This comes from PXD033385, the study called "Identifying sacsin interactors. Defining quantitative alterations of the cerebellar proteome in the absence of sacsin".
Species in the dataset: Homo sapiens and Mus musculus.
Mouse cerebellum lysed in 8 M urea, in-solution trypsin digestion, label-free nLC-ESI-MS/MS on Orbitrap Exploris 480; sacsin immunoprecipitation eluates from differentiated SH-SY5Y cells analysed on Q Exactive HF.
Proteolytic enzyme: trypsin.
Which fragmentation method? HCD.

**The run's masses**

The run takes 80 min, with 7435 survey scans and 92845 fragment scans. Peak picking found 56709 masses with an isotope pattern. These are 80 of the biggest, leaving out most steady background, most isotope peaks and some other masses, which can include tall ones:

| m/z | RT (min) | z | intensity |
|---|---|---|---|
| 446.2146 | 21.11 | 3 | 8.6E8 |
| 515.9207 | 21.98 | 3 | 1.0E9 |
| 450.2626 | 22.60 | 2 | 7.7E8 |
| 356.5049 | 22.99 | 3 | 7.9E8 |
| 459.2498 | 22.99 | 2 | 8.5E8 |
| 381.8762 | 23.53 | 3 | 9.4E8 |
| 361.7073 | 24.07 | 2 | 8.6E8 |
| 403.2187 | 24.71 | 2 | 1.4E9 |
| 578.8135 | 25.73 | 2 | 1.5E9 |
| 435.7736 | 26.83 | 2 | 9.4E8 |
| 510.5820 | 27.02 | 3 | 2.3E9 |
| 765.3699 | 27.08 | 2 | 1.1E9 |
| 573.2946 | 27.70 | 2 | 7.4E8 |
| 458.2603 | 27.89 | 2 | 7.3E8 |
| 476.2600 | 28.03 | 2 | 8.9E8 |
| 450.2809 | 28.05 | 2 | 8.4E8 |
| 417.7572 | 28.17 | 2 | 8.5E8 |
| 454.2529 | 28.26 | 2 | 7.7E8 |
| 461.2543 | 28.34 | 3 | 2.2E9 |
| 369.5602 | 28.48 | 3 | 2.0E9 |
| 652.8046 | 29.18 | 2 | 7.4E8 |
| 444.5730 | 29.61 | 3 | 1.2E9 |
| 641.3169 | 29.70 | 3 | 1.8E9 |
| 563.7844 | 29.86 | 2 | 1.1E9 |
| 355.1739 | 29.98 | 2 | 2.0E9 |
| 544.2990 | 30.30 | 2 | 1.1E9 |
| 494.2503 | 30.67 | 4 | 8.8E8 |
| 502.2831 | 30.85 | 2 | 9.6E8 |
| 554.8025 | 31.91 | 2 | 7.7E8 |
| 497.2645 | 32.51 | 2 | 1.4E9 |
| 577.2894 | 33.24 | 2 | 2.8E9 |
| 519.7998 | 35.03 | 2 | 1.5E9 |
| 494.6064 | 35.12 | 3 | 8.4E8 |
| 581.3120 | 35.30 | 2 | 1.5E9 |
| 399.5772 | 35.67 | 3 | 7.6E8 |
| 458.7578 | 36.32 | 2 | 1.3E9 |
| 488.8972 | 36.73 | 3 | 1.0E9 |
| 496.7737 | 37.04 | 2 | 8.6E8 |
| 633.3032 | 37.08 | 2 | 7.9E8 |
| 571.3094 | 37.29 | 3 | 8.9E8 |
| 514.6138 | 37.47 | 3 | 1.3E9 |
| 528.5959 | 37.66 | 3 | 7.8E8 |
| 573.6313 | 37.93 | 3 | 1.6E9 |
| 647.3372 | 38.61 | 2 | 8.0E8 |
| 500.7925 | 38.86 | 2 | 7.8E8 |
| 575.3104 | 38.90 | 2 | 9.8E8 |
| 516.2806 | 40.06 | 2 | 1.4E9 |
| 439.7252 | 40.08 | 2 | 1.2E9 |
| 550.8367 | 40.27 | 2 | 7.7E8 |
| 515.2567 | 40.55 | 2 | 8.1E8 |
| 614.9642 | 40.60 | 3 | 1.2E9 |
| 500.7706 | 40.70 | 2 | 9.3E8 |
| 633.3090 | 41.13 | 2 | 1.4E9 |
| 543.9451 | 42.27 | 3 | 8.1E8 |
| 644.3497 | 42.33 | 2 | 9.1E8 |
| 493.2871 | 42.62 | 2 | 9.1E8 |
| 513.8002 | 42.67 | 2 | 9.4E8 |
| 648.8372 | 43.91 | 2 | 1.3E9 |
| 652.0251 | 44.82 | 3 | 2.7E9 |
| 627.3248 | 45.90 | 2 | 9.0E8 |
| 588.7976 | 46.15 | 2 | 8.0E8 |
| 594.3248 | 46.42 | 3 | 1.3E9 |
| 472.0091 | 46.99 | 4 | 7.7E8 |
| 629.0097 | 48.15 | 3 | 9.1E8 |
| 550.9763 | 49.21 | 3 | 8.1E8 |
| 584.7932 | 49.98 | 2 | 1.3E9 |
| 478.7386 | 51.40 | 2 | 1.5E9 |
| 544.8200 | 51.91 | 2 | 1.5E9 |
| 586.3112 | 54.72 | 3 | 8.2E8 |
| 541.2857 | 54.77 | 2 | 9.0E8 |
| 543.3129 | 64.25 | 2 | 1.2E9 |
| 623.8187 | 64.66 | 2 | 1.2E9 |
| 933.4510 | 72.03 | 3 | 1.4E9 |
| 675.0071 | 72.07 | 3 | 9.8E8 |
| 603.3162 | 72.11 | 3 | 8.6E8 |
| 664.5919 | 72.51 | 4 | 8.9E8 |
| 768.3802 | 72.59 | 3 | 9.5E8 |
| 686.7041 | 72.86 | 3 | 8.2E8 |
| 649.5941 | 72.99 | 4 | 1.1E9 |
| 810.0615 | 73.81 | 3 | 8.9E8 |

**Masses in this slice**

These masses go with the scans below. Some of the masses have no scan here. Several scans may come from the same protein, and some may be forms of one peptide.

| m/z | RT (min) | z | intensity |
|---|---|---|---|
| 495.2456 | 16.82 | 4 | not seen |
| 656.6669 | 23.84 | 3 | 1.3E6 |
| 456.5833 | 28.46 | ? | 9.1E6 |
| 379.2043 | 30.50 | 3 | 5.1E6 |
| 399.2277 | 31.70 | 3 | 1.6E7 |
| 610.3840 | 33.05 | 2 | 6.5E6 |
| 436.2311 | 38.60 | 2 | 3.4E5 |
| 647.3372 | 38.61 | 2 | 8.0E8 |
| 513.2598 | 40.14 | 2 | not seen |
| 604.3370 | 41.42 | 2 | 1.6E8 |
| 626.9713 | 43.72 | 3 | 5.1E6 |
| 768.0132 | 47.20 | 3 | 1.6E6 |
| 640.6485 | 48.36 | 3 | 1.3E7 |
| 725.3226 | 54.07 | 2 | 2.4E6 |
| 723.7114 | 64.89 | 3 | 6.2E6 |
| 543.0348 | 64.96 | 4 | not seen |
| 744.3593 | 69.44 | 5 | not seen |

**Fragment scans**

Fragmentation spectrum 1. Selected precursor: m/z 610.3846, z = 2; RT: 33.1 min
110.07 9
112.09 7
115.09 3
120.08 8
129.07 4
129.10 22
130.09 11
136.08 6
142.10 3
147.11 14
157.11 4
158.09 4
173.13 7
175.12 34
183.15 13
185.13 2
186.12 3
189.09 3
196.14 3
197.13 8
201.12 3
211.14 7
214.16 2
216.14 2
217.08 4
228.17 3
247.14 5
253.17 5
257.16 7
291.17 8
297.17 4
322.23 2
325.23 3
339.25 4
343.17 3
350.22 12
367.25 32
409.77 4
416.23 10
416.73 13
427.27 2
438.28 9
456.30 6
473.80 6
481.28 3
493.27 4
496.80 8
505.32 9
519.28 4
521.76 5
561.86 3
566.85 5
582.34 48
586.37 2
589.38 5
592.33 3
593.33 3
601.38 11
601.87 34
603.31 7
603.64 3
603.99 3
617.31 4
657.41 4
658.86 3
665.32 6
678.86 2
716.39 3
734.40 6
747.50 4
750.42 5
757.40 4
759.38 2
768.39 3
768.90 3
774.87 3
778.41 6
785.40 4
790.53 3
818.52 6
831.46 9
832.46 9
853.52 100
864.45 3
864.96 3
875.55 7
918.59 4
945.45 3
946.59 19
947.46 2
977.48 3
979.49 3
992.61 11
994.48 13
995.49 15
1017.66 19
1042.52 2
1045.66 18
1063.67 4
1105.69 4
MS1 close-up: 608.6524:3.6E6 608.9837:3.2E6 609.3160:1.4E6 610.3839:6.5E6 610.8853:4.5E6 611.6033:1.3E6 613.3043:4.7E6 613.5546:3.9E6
Best match: PLRPVALAGAVR, 99%
Peaks accounted for: 175.12 [y1] | 586.37 [y6] | 657.41 [y7] | 853.52 [y9] | 427.27 [y9++] | 505.32 [y10++] | 561.86 [y11++] | 211.14 [b2] | 367.25 [b3] | 747.50 [b7] | 818.52 [b8] | 409.77 [b8++] | 875.55 [b9] | 438.28 [b9++] | 946.59 [b10] | 473.80 [b10++] | 1045.66 [b11] | 157.11 [y1-H2O] | 158.09 [y1-NH3] | 257.16 [y2-NH3] | 992.61 [y10-NH3] | 496.80 [y10-NH3++] | 1105.69 [y11-NH3] | 350.22 [b3-NH3] | 183.15 [a2] | 339.25 [a3] | 790.53 [a8] | 918.59 [a10] | 1017.66 [a11] | 601.38 [parent-H2O++] | 601.87 [parent-NH3++] | 129.07 [AG internal] | 185.13 [AL internal] | 197.13 [PV internal] | 112.09 [imm R-NH3]

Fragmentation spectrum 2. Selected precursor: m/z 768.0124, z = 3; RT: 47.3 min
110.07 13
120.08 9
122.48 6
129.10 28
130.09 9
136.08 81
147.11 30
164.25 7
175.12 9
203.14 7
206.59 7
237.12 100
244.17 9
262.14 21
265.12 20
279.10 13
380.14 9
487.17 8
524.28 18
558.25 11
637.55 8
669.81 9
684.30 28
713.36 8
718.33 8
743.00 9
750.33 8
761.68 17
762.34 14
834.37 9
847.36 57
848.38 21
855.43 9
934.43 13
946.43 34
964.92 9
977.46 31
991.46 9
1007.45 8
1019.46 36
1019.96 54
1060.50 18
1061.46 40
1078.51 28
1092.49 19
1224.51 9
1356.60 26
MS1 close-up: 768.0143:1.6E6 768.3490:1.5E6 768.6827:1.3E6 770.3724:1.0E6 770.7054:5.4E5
Best match: TYGVRPSSETYDVYC(cam)YVDK, 99%
Peaks accounted for: 147.11 [y1] | 262.14 [y2] | 524.28 [y4] | 684.30 [y5] | 847.36 [y6] | 946.43 [y7] | 1061.46 [y8] | 1224.51 [y9] | 1019.46 [y17++] | 265.12 [b2] | 977.46 [b9] | 1078.51 [b10] | 1356.60 [b12] | 129.10 [y1-H2O] | 130.09 [y1-NH3] | 1092.49 [y18-NH3++] | 1060.50 [b10-H2O] | 237.12 [a2] | 762.34 [parent-NH3+++] | 279.10 [YD internal] | 380.14 [TYD internal] | 136.08 [imm Y] | 1019.96 [y17++ iso1]

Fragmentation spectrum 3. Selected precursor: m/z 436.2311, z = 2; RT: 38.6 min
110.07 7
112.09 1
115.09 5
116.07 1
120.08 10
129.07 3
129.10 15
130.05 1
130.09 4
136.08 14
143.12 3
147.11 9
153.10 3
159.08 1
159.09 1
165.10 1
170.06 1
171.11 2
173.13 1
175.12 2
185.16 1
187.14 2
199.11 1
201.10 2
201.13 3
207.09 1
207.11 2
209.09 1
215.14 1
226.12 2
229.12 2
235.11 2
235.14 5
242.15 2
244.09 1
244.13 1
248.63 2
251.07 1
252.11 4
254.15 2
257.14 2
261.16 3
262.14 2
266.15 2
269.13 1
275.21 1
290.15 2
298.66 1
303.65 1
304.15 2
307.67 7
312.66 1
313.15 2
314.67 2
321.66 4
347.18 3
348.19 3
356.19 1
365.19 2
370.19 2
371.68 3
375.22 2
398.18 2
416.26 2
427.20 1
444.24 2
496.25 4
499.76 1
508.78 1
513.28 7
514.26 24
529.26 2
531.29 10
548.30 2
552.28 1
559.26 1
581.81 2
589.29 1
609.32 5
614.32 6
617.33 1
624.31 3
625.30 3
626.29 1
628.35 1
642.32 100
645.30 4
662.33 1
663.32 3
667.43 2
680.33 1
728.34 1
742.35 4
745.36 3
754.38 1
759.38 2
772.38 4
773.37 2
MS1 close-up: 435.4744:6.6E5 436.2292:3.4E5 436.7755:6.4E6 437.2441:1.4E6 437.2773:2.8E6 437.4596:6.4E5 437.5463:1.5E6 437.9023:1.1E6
Best match: VYSFLDK, 75%; else another sequence or form, 25%
Peaks accounted for: 147.11 [y1] | 262.14 [y2] | 375.22 [y3] | 609.32 [y5] | 772.38 [y6] | 129.10 [y1-H2O] | 130.09 [y1-NH3] | 244.13 [y2-H2O] | 754.38 [y6-H2O] | 235.14 [a2] | 120.08 [imm F] | 136.08 [imm Y]

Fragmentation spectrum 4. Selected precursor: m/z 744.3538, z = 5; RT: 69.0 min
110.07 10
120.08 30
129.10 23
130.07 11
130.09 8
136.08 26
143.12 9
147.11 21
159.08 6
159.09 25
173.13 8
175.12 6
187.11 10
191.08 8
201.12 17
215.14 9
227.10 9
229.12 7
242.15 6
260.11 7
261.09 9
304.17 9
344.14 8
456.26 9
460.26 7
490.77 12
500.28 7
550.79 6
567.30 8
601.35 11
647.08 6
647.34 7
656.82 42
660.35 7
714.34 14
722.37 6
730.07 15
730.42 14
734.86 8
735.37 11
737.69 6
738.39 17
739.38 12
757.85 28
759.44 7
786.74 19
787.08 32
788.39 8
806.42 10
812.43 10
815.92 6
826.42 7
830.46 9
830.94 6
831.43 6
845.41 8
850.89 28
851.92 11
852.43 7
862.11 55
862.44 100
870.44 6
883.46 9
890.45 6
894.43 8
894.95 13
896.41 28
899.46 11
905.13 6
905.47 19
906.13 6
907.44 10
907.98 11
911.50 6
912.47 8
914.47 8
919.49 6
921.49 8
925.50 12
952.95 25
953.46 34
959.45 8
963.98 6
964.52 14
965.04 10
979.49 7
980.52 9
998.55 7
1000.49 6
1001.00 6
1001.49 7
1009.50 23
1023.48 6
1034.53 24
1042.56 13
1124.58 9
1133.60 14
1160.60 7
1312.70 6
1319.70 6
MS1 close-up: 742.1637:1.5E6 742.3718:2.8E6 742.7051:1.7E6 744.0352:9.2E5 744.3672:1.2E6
Best match: ALDRLQEVPHEGPMCDLLWSDPDDRGGWGISPR, 90%
Peaks accounted for: 175.12 [y1] | 550.79 [y10++] | 656.82 [y12++] | 714.34 [y13++] | 757.85 [y14++] | 850.89 [y15++] | 907.44 [y16++] | 963.98 [y17++] | 456.26 [b4] | 925.50 [b8] | 896.41 [b16++] | 952.95 [b17++] | 1009.50 [b18++] | 735.37 [b19+++] | 1000.49 [b18-H2O++] | 110.07 [imm H] | 159.09 [imm W] | 953.46 [b17++ iso1]

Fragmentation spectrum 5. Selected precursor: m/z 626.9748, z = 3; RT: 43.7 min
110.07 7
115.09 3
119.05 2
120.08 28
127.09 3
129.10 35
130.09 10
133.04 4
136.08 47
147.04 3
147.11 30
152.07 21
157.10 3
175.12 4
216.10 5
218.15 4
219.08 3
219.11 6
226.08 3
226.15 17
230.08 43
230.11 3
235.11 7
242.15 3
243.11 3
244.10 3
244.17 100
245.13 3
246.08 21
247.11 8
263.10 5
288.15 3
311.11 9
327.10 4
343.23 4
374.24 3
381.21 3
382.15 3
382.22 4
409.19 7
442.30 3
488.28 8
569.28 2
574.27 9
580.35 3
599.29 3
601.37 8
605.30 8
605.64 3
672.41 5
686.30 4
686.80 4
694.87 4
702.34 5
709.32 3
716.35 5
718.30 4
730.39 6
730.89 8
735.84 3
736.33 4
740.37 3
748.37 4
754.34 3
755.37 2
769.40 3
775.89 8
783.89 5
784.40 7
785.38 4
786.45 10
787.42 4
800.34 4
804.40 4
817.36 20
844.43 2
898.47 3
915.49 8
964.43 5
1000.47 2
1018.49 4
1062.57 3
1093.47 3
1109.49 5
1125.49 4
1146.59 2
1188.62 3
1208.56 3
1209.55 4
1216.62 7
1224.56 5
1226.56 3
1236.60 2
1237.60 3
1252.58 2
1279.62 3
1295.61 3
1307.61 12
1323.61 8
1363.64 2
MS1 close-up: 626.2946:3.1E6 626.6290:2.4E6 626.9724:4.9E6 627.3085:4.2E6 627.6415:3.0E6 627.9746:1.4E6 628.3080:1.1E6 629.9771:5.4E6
Best match: MRASQQDFENALNQVK, 99%
Peaks accounted for: 147.11 [y1] | 374.24 [y3] | 488.28 [y4] | 601.37 [y5] | 672.41 [y6] | 786.45 [y7] | 915.49 [y8] | 1062.57 [y9] | 288.15 [b2] | 574.27 [b5] | 702.34 [b6] | 817.36 [b7] | 409.19 [b7++] | 964.43 [b8] | 1093.47 [b9] | 129.10 [y1-H2O] | 130.09 [y1-NH3] | 898.47 [y8-NH3] | 800.34 [b7-NH3] | 120.08 [imm F]

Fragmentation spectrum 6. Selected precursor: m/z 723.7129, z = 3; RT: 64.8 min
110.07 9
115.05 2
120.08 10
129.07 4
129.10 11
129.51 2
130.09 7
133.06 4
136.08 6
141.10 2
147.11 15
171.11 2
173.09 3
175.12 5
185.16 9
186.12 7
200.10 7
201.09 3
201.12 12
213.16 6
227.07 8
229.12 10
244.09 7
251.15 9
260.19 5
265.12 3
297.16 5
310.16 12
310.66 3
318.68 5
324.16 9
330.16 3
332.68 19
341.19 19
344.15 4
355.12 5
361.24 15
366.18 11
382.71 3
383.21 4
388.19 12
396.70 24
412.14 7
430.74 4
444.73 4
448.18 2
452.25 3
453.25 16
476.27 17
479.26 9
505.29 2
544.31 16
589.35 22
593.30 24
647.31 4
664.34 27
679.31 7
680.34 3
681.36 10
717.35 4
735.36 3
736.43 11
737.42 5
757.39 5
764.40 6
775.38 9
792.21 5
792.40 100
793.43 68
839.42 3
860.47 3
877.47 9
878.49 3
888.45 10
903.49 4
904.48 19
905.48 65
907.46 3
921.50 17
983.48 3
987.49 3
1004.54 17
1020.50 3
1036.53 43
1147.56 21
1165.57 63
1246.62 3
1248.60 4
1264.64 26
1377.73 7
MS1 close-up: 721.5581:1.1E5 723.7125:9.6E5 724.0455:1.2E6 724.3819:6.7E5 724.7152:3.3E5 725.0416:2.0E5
Best match: LHDINAQLVEDQGFLDTLK, 99%
Peaks accounted for: 147.11 [y1] | 260.19 [y2] | 361.24 [y3] | 476.27 [y4] | 589.35 [y5] | 736.43 [y6] | 793.43 [y7] | 921.50 [y8] | 1036.53 [y9] | 1165.57 [y10] | 1264.64 [y11] | 1377.73 [y12] | 251.15 [b2] | 366.18 [b3] | 479.26 [b4] | 593.30 [b5] | 297.16 [b5++] | 664.34 [b6] | 332.68 [b6++] | 792.40 [b7] | 396.70 [b7++] | 905.48 [b8] | 453.25 [b8++] | 1004.54 [b9] | 1248.60 [b11] | 717.35 [b13++] | 129.10 [y1-H2O] | 130.09 [y1-NH3] | 903.49 [y8-H2O] | 904.48 [y8-NH3] | 452.25 [y8-H2O++] | 1147.56 [y10-H2O] | 1246.62 [y11-H2O] | 647.31 [b6-NH3] | 324.16 [b6-NH3++] | 775.38 [b7-NH3] | 388.19 [b7-NH3++] | 888.45 [b8-NH3] | 444.73 [b8-NH3++] | 680.34 [b12-NH3++] | 764.40 [a7] | 185.16 [LV-CO internal] | 200.10 [AQ internal] | 201.12 [DI-CO internal] | 213.16 [LV internal] | 229.12 [DI internal] | 244.09 [DQ internal] | 330.16 [LDT internal] | 344.15 [VED internal] | 110.07 [imm H] | 120.08 [imm F]

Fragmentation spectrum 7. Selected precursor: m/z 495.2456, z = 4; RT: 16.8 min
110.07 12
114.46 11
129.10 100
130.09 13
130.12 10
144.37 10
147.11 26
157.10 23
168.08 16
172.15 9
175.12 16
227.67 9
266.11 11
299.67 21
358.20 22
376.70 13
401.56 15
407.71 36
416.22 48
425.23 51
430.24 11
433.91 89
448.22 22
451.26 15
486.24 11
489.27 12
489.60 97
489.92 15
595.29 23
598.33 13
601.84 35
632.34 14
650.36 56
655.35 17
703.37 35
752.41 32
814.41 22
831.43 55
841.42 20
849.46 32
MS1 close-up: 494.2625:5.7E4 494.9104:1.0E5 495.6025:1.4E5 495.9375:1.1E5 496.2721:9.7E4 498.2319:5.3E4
Best match: VRPASSGPPGC(cam)PGDARPSGR, 90%
Peaks accounted for: 175.12 [y1] | 598.33 [b6] | 299.67 [b6++] | 655.35 [b7] | 752.41 [b8] | 376.70 [b8++] | 849.46 [b9] | 425.23 [b9++] | 448.22 [y9-NH3++] | 831.43 [b9-H2O]

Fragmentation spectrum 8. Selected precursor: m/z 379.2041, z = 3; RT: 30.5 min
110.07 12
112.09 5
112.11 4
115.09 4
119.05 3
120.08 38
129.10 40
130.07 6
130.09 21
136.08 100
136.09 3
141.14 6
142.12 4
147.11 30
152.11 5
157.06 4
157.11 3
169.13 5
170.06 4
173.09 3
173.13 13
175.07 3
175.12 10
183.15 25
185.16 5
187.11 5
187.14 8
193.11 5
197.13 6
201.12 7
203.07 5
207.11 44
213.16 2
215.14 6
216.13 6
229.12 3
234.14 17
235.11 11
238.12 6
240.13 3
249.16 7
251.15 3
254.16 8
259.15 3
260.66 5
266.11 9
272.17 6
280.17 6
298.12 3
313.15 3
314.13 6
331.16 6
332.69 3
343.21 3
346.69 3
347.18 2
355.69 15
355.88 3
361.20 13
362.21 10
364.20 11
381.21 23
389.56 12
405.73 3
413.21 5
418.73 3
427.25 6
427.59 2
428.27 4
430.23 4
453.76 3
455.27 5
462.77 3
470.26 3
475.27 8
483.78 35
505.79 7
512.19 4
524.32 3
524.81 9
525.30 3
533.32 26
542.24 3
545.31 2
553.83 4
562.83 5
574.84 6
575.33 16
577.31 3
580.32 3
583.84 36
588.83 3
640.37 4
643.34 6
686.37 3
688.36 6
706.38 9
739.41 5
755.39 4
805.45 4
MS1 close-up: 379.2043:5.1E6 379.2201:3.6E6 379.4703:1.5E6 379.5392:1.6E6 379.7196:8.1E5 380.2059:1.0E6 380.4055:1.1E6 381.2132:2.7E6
Best match: KSDVET(-h2o)IFSK, 70%; else KSDVE(-h2o)TIFSK, 20%
Fragments explained for the leading candidate: 147.11 [y1] | 234.14 [y2] | 381.21 [y3] | 706.38 [y6] | 805.45 [y7] | 216.13 [b2] | 331.16 [b3] | 430.23 [b4] | 755.39 [b7] | 129.10 [y1-H2O] | 130.09 [y1-NH3] | 280.17 [y5-H2O++] | 688.36 [y6-H2O] | 313.15 [b3-H2O] | 314.13 [b3-NH3] | 413.21 [b4-NH3] | 120.08 [imm F]

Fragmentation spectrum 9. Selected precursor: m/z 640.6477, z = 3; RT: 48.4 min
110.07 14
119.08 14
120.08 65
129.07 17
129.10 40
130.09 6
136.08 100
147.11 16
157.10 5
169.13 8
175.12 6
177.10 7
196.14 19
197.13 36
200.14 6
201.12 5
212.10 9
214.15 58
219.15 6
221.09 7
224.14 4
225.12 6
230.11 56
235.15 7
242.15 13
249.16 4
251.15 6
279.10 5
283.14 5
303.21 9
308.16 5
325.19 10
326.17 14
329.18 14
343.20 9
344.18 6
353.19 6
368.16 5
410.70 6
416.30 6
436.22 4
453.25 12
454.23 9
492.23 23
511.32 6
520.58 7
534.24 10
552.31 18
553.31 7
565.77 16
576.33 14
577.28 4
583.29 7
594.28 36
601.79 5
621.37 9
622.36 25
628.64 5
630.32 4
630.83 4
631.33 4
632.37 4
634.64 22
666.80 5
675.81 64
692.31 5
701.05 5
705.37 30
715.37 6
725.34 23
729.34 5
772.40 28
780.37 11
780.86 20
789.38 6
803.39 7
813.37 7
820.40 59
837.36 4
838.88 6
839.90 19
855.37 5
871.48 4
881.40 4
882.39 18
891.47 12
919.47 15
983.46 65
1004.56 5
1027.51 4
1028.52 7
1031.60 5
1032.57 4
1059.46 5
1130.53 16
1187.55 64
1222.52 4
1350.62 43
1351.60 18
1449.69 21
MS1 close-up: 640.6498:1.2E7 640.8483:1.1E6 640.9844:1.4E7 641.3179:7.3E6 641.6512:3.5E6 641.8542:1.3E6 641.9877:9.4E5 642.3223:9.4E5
Best match: QITQVYGFYDEC(cam)LRK, 99%
Peaks accounted for: 147.11 [y1] | 303.21 [y2] | 416.30 [y3] | 576.33 [y4] | 705.37 [y5] | 353.19 [y5++] | 820.40 [y6] | 410.70 [y6++] | 983.46 [y7] | 492.23 [y7++] | 1130.53 [y8] | 565.77 [y8++] | 1187.55 [y9] | 594.28 [y9++] | 1350.62 [y10] | 675.81 [y10++] | 1449.69 [y11] | 725.34 [y11++] | 839.90 [y13++] | 242.15 [b2] | 343.20 [b3] | 129.10 [y1-H2O] | 130.09 [y1-NH3] | 200.14 [y3-NH3++] | 344.18 [y5-H2O++] | 666.80 [y10-H2O++] | 780.37 [y12-H2O++] | 780.86 [y12-NH3++] | 224.14 [b2-H2O] | 225.12 [b2-NH3] | 325.19 [b3-H2O] | 326.17 [b3-NH3] | 453.25 [b4-H2O] | 454.23 [b4-NH3] | 552.31 [b5-H2O] | 772.40 [b7-H2O] | 919.47 [b8-H2O] | 214.15 [a2] | 634.64 [parent-H2O+++] | 212.10 [TQ-H2O internal] | 221.09 [YG internal] | 230.11 [TQ internal] | 279.10 [YD internal] | 329.18 [TQV internal] | 368.16 [YGF internal] | 120.08 [imm F] | 136.08 [imm Y]

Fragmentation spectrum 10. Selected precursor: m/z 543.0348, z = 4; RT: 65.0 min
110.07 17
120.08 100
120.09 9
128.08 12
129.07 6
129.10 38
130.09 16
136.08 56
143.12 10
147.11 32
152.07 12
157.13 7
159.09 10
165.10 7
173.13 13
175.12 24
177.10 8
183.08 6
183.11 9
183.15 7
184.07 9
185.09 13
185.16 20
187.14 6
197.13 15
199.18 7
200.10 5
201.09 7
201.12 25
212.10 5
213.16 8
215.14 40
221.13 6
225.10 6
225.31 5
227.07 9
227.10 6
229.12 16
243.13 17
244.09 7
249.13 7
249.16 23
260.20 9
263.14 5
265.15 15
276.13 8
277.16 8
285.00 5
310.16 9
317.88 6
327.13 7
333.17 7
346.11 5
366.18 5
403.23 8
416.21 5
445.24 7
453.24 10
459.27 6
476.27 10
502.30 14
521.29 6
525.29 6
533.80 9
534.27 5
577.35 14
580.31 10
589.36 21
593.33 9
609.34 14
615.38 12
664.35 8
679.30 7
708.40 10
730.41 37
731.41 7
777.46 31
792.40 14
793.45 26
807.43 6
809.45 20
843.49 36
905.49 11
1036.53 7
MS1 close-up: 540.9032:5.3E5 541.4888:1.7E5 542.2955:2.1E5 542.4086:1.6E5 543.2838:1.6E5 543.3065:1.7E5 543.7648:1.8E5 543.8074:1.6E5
The same neutral mass as scan 6, at another charge and at about the same time. The peaks in common include that scan's b7, b8, y1, y2, y4, y5, y7 and y9.
Best match: LHDINAQLVEDQGFLDTLK, 99%
Peaks accounted for: 147.11 [y1] | 260.20 [y2] | 476.27 [y4] | 589.36 [y5] | 793.45 [y7] | 1036.53 [y9] | 366.18 [b3] | 664.35 [b6] | 792.40 [b7] | 905.49 [b8] | 129.10 [y1-H2O] | 130.09 [y1-NH3] | 110.07 [imm H] | 120.08 [imm F]

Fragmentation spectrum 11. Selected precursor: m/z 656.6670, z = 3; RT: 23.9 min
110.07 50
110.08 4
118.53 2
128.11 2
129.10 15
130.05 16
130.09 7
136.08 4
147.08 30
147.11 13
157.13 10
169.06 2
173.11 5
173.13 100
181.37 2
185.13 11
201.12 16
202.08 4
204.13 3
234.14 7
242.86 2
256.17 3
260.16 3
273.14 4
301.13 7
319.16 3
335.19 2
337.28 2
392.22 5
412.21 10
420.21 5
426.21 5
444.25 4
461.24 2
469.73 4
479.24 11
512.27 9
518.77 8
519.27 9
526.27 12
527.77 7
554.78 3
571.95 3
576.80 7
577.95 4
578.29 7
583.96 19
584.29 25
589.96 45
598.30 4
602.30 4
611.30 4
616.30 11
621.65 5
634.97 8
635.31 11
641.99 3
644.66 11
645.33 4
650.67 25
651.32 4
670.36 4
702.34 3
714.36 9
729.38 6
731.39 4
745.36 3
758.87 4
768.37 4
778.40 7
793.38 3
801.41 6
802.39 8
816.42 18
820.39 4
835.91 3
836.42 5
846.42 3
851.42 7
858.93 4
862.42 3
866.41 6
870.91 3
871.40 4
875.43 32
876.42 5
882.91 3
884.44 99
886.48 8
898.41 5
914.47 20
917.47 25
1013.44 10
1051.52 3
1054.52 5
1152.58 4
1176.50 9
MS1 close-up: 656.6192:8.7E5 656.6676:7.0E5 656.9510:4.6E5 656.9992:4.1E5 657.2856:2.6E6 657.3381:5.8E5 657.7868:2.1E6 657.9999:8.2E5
Best match: SLPDRTPFHTSLHSGTSK, 99%
Peaks accounted for: 147.11 [y1] | 234.14 [y2] | 335.19 [y3] | 392.22 [y4] | 479.24 [y5] | 616.30 [y6] | 729.38 [y7] | 816.42 [y8] | 917.47 [y9] | 1054.52 [y10] | 527.77 [y10++] | 778.40 [y14++] | 835.91 [y15++] | 884.44 [y16++] | 589.96 [y16+++] | 201.12 [b2] | 670.36 [b6] | 914.47 [b8] | 1051.52 [b9] | 526.27 [b9++] | 1152.58 [b10] | 576.80 [b10++] | 129.10 [y1-H2O] | 130.09 [y1-NH3] | 461.24 [y5-H2O] | 598.30 [y6-H2O] | 518.77 [y10-H2O++] | 875.43 [y16-H2O++] | 611.30 [b11-H2O++] | 858.93 [b16-H2O++] | 173.13 [a2] | 886.48 [a8] | 650.67 [parent-H2O+++] | 714.36 [PDRTPF internal] | 110.07 [imm H] | 519.27 [y10-H2O++ iso1] | 836.42 [y15++ iso1]
Apparently also in the isolation window: HYDLSYDTGDK [z=2] - 301.13 [b2] | 319.16 [y3] | 420.21 [y4] | 898.41 [y8] | 1013.44 [y9] | 1176.50 [y10]

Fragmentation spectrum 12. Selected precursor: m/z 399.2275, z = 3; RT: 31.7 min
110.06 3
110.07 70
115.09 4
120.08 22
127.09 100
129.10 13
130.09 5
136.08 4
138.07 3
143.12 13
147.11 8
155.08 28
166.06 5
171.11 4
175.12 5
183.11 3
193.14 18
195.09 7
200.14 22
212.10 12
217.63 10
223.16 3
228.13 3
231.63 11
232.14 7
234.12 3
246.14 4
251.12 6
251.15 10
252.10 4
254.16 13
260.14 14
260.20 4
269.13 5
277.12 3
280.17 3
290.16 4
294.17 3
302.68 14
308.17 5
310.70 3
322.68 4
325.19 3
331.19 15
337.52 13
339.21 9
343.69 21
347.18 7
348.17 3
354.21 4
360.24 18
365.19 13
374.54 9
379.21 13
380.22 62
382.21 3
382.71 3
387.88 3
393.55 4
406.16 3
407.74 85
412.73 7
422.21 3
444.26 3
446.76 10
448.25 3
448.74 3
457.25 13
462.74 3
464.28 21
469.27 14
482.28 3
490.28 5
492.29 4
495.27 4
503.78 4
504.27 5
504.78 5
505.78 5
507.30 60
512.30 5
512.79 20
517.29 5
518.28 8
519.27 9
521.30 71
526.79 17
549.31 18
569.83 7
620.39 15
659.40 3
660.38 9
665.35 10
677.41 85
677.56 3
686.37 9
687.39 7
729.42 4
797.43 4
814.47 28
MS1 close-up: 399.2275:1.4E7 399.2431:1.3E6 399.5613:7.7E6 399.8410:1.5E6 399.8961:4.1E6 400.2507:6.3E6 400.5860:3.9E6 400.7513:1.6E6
Best match: HKAGLLGLC(cam)AR, 75%; else another sequence or form, 25%
Peaks accounted for: 175.12 [y1] | 519.27 [y4] | 260.14 [y4++] | 507.30 [b5] | 254.16 [b5++] | 620.39 [b6] | 310.70 [b6++] | 677.41 [b7] | 339.21 [b7++] | 457.25 [y9-NH3++] | 521.30 [y10-NH3++] | 490.28 [b5-NH3] | 659.40 [b7-H2O] | 660.38 [b7-NH3] | 393.55 [parent-NH3+++] | 110.07 [imm H]

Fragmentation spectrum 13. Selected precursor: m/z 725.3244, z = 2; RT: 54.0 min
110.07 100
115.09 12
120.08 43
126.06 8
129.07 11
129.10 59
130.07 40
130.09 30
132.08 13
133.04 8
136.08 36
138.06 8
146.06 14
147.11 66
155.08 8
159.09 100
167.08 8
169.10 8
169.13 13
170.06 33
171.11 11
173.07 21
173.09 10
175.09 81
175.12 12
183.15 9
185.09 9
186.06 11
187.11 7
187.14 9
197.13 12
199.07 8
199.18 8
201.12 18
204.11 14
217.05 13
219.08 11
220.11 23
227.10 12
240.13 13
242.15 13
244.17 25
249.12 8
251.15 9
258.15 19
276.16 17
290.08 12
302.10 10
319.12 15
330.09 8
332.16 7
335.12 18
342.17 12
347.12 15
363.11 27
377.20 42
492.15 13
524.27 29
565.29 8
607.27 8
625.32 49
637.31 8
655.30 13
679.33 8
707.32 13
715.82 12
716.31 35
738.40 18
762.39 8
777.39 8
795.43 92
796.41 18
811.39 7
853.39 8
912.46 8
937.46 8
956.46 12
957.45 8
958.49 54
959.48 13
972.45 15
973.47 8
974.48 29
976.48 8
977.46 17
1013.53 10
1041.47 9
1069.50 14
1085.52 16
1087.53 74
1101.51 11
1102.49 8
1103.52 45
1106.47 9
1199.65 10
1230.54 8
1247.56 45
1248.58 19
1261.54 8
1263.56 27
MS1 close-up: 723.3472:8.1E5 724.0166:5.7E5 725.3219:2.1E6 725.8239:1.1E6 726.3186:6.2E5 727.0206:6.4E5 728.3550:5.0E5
Best match: W(ox)C(cam)EYGLTFTEK, 25%; else another sequence or form, 75%
Peaks accounted for: 147.11 [y1] | 276.16 [y2] | 377.20 [y3] | 524.27 [y4] | 625.32 [y5] | 738.40 [y6] | 795.43 [y7] | 958.49 [y8] | 1087.53 [y9] | 1247.56 [y10] | 363.11 [b2] | 492.15 [b3] | 129.10 [y1-H2O] | 130.09 [y1-NH3] | 258.15 [y2-H2O] | 1230.54 [y10-NH3] | 175.09 [a1] | 335.12 [a2] | 716.31 [parent-H2O++] | 171.11 [GL internal] | 249.12 [TF internal] | 290.08 [C(cam)E internal] | 120.08 [imm F] | 133.04 [imm C(cam)] | 136.08 [imm Y] | 159.09 [imm W]

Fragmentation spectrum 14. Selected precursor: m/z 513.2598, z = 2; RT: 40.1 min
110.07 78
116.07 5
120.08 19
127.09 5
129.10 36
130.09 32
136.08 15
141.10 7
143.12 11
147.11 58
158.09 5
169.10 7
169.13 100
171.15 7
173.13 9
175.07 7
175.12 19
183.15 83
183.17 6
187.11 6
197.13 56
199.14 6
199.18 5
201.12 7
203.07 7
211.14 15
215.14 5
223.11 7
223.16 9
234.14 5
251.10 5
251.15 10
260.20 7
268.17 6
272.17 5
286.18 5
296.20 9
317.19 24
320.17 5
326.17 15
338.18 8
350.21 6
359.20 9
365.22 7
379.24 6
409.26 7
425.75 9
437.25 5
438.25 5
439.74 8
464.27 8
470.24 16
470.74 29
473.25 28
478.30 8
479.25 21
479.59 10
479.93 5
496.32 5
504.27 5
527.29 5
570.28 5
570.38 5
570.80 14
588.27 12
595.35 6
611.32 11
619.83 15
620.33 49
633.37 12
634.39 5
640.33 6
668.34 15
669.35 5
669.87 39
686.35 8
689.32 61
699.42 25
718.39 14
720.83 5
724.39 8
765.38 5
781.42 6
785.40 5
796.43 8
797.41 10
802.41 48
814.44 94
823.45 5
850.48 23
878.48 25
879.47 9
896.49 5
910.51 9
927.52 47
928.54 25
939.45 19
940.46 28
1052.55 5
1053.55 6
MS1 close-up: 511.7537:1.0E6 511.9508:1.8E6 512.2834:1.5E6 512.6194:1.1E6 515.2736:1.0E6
Best match: SDVETIFSK, 90%
Peaks accounted for: 147.11 [y1] | 234.14 [y2] | 595.35 [y5] | 724.39 [y6] | 823.45 [y7] | 203.07 [b2] | 129.10 [y1-H2O] | 130.09 [y1-NH3] | 175.07 [a2] | 120.08 [imm F]
Apparently also in the isolation window: VPVVSLHITDNPSR [z=3] - 175.12 [y1] | 197.13 [b2] | 296.20 [b3] | 359.20 [y3] | 473.25 [y4] | 588.27 [y5] | 689.32 [y6] | 802.41 [y7] | 1052.55 [y9]

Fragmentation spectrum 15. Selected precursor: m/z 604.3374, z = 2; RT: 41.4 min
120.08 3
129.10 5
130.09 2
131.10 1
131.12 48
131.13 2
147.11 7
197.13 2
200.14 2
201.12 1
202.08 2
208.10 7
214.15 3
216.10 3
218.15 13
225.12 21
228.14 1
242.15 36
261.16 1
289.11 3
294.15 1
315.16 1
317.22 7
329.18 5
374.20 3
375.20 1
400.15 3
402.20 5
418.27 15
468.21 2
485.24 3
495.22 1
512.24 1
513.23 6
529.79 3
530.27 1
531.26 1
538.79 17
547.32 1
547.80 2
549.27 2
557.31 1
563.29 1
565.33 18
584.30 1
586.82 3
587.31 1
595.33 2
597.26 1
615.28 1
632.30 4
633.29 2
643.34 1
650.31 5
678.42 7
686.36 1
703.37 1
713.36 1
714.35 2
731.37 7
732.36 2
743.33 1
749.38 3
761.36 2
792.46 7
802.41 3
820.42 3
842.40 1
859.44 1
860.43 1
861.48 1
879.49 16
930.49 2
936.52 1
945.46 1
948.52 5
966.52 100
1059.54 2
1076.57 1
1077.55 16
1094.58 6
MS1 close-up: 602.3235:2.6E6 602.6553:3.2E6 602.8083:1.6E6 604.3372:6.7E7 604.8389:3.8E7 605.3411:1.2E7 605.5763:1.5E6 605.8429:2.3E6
Best match: LQSSNIFTVAK, 99%
Peaks accounted for: 147.11 [y1] | 218.15 [y2] | 317.22 [y3] | 418.27 [y4] | 565.33 [y5] | 678.42 [y6] | 792.46 [y7] | 879.49 [y8] | 966.52 [y9] | 1094.58 [y10] | 547.80 [y10++] | 242.15 [b2] | 329.18 [b3] | 643.34 [b6] | 129.10 [y1-H2O] | 130.09 [y1-NH3] | 200.14 [y2-H2O] | 201.12 [y2-NH3] | 547.32 [y5-H2O] | 861.48 [y8-H2O] | 948.52 [y9-H2O] | 1076.57 [y10-H2O] | 1077.55 [y10-NH3] | 538.79 [y10-H2O++] | 225.12 [b2-NH3] | 512.24 [b5-H2O] | 513.23 [b5-NH3] | 214.15 [a2] | 595.33 [parent-H2O++] | 202.08 [SN internal] | 216.10 [QS internal] | 261.16 [IF internal] | 289.11 [SSN internal] | 375.20 [NIF internal] | 402.20 [SSNI internal] | 120.08 [imm F]

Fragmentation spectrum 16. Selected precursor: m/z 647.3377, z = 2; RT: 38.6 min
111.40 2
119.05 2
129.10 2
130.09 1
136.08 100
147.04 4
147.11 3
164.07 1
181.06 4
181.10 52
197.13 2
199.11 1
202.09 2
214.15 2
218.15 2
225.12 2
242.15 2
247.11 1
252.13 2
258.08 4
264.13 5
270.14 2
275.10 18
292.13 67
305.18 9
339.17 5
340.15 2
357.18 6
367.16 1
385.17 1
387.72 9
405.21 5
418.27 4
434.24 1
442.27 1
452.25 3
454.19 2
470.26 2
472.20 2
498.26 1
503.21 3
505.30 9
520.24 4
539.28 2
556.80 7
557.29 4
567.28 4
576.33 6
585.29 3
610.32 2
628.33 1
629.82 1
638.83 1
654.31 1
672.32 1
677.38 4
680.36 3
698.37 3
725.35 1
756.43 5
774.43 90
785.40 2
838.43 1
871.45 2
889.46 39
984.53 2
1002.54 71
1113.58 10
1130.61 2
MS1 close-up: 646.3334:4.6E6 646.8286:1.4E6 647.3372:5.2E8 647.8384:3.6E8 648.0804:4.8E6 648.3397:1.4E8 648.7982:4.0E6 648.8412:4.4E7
Best match: YQLDPTASISAK, 99%
Peaks accounted for: 147.11 [y1] | 218.15 [y2] | 305.18 [y3] | 418.27 [y4] | 505.30 [y5] | 576.33 [y6] | 677.38 [y7] | 774.43 [y8] | 387.72 [y8++] | 889.46 [y9] | 1002.54 [y10] | 1130.61 [y11] | 292.13 [b2] | 405.21 [b3] | 520.24 [b4] | 129.10 [y1-H2O] | 130.09 [y1-NH3] | 756.43 [y8-H2O] | 871.45 [y9-H2O] | 984.53 [y10-H2O] | 1113.58 [y11-NH3] | 556.80 [y11-H2O++] | 557.29 [y11-NH3++] | 275.10 [b2-NH3] | 503.21 [b4-NH3] | 264.13 [a2] | 638.83 [parent-NH3++] | 181.10 [PT-H2O internal] | 199.11 [PT internal] | 214.15 [QL-CO internal] | 242.15 [QL internal] | 252.13 [PTA-H2O internal] | 270.14 [PTA internal] | 357.18 [QLD internal] | 385.17 [DPTA internal] | 470.26 [PTASI internal] | 136.08 [imm Y]

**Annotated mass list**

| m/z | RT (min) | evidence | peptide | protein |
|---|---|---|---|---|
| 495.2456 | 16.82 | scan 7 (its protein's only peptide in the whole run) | VRPASSGPPGC(cam)PGDARPSGR | GALR3 (rests on one peptide) |
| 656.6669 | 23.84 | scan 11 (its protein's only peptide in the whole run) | SLPDRTPFHTSLHSGTSK | Dmtn (rests on one peptide) |
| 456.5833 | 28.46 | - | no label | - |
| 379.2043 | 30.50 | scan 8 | KSDVET(-h2o)IFSK (site uncertain) | Raly |
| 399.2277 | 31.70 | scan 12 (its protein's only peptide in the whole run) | HKAGLLGLC(cam)AR (uncertain) | DHRS4, if the peptide is right (rests on one peptide) |
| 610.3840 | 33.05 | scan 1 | PLRPVALAGAVR | Hapln4 |
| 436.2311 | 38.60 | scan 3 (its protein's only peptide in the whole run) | VYSFLDK (uncertain) | Nup188, if the peptide is right (rests on one peptide) |
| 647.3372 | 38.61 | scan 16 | YQLDPTASISAK | Vdac2 |
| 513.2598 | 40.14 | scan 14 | SDVETIFSK | Raly |
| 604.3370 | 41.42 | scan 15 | LQSSNIFTVAK | Ap1b1 |
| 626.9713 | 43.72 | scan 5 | MRASQQDFENALNQVK | Eci2 |
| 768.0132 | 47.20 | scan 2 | TYGVRPSSETYDVYC(cam)YVDK | Acan |
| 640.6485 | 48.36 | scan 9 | QITQVYGFYDEC(cam)LRK | Ppp2ca (or a close relative) |
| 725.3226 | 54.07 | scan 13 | W(ox)C(cam)EYGLTFTEK (only a guess) | Vdac2, if the peptide is right |
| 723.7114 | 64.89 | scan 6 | LHDINAQLVEDQGFLDTLK | Ap1b1 |
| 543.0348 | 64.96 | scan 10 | LHDINAQLVEDQGFLDTLK | Ap1b1 |
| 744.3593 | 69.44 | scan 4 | ALDRLQEVPHEGPMCDLLWSDPDDRGGWGISPR | Ppp2ca (or a close relative) |

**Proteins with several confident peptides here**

- Scans 4 and 9: 2 peptides of Serine/threonine-protein phosphatase 2A catalytic subunit alpha isoform (Ppp2ca, P63330). These scans cover residues 122-136 and 182-214 of its 309 residues. Each could also come from a close relative.
- Scans 6, 10 and 15: 2 peptides of AP-1 complex subunit beta-1 (Ap1b1, O35643). These scans cover residues 148-166 and 874-884 of its 943 residues.
- Scans 8 and 14: 2 peptides of RNA-binding protein Raly (Raly, Q64012). These scans cover residues 35-44 of its 312 residues.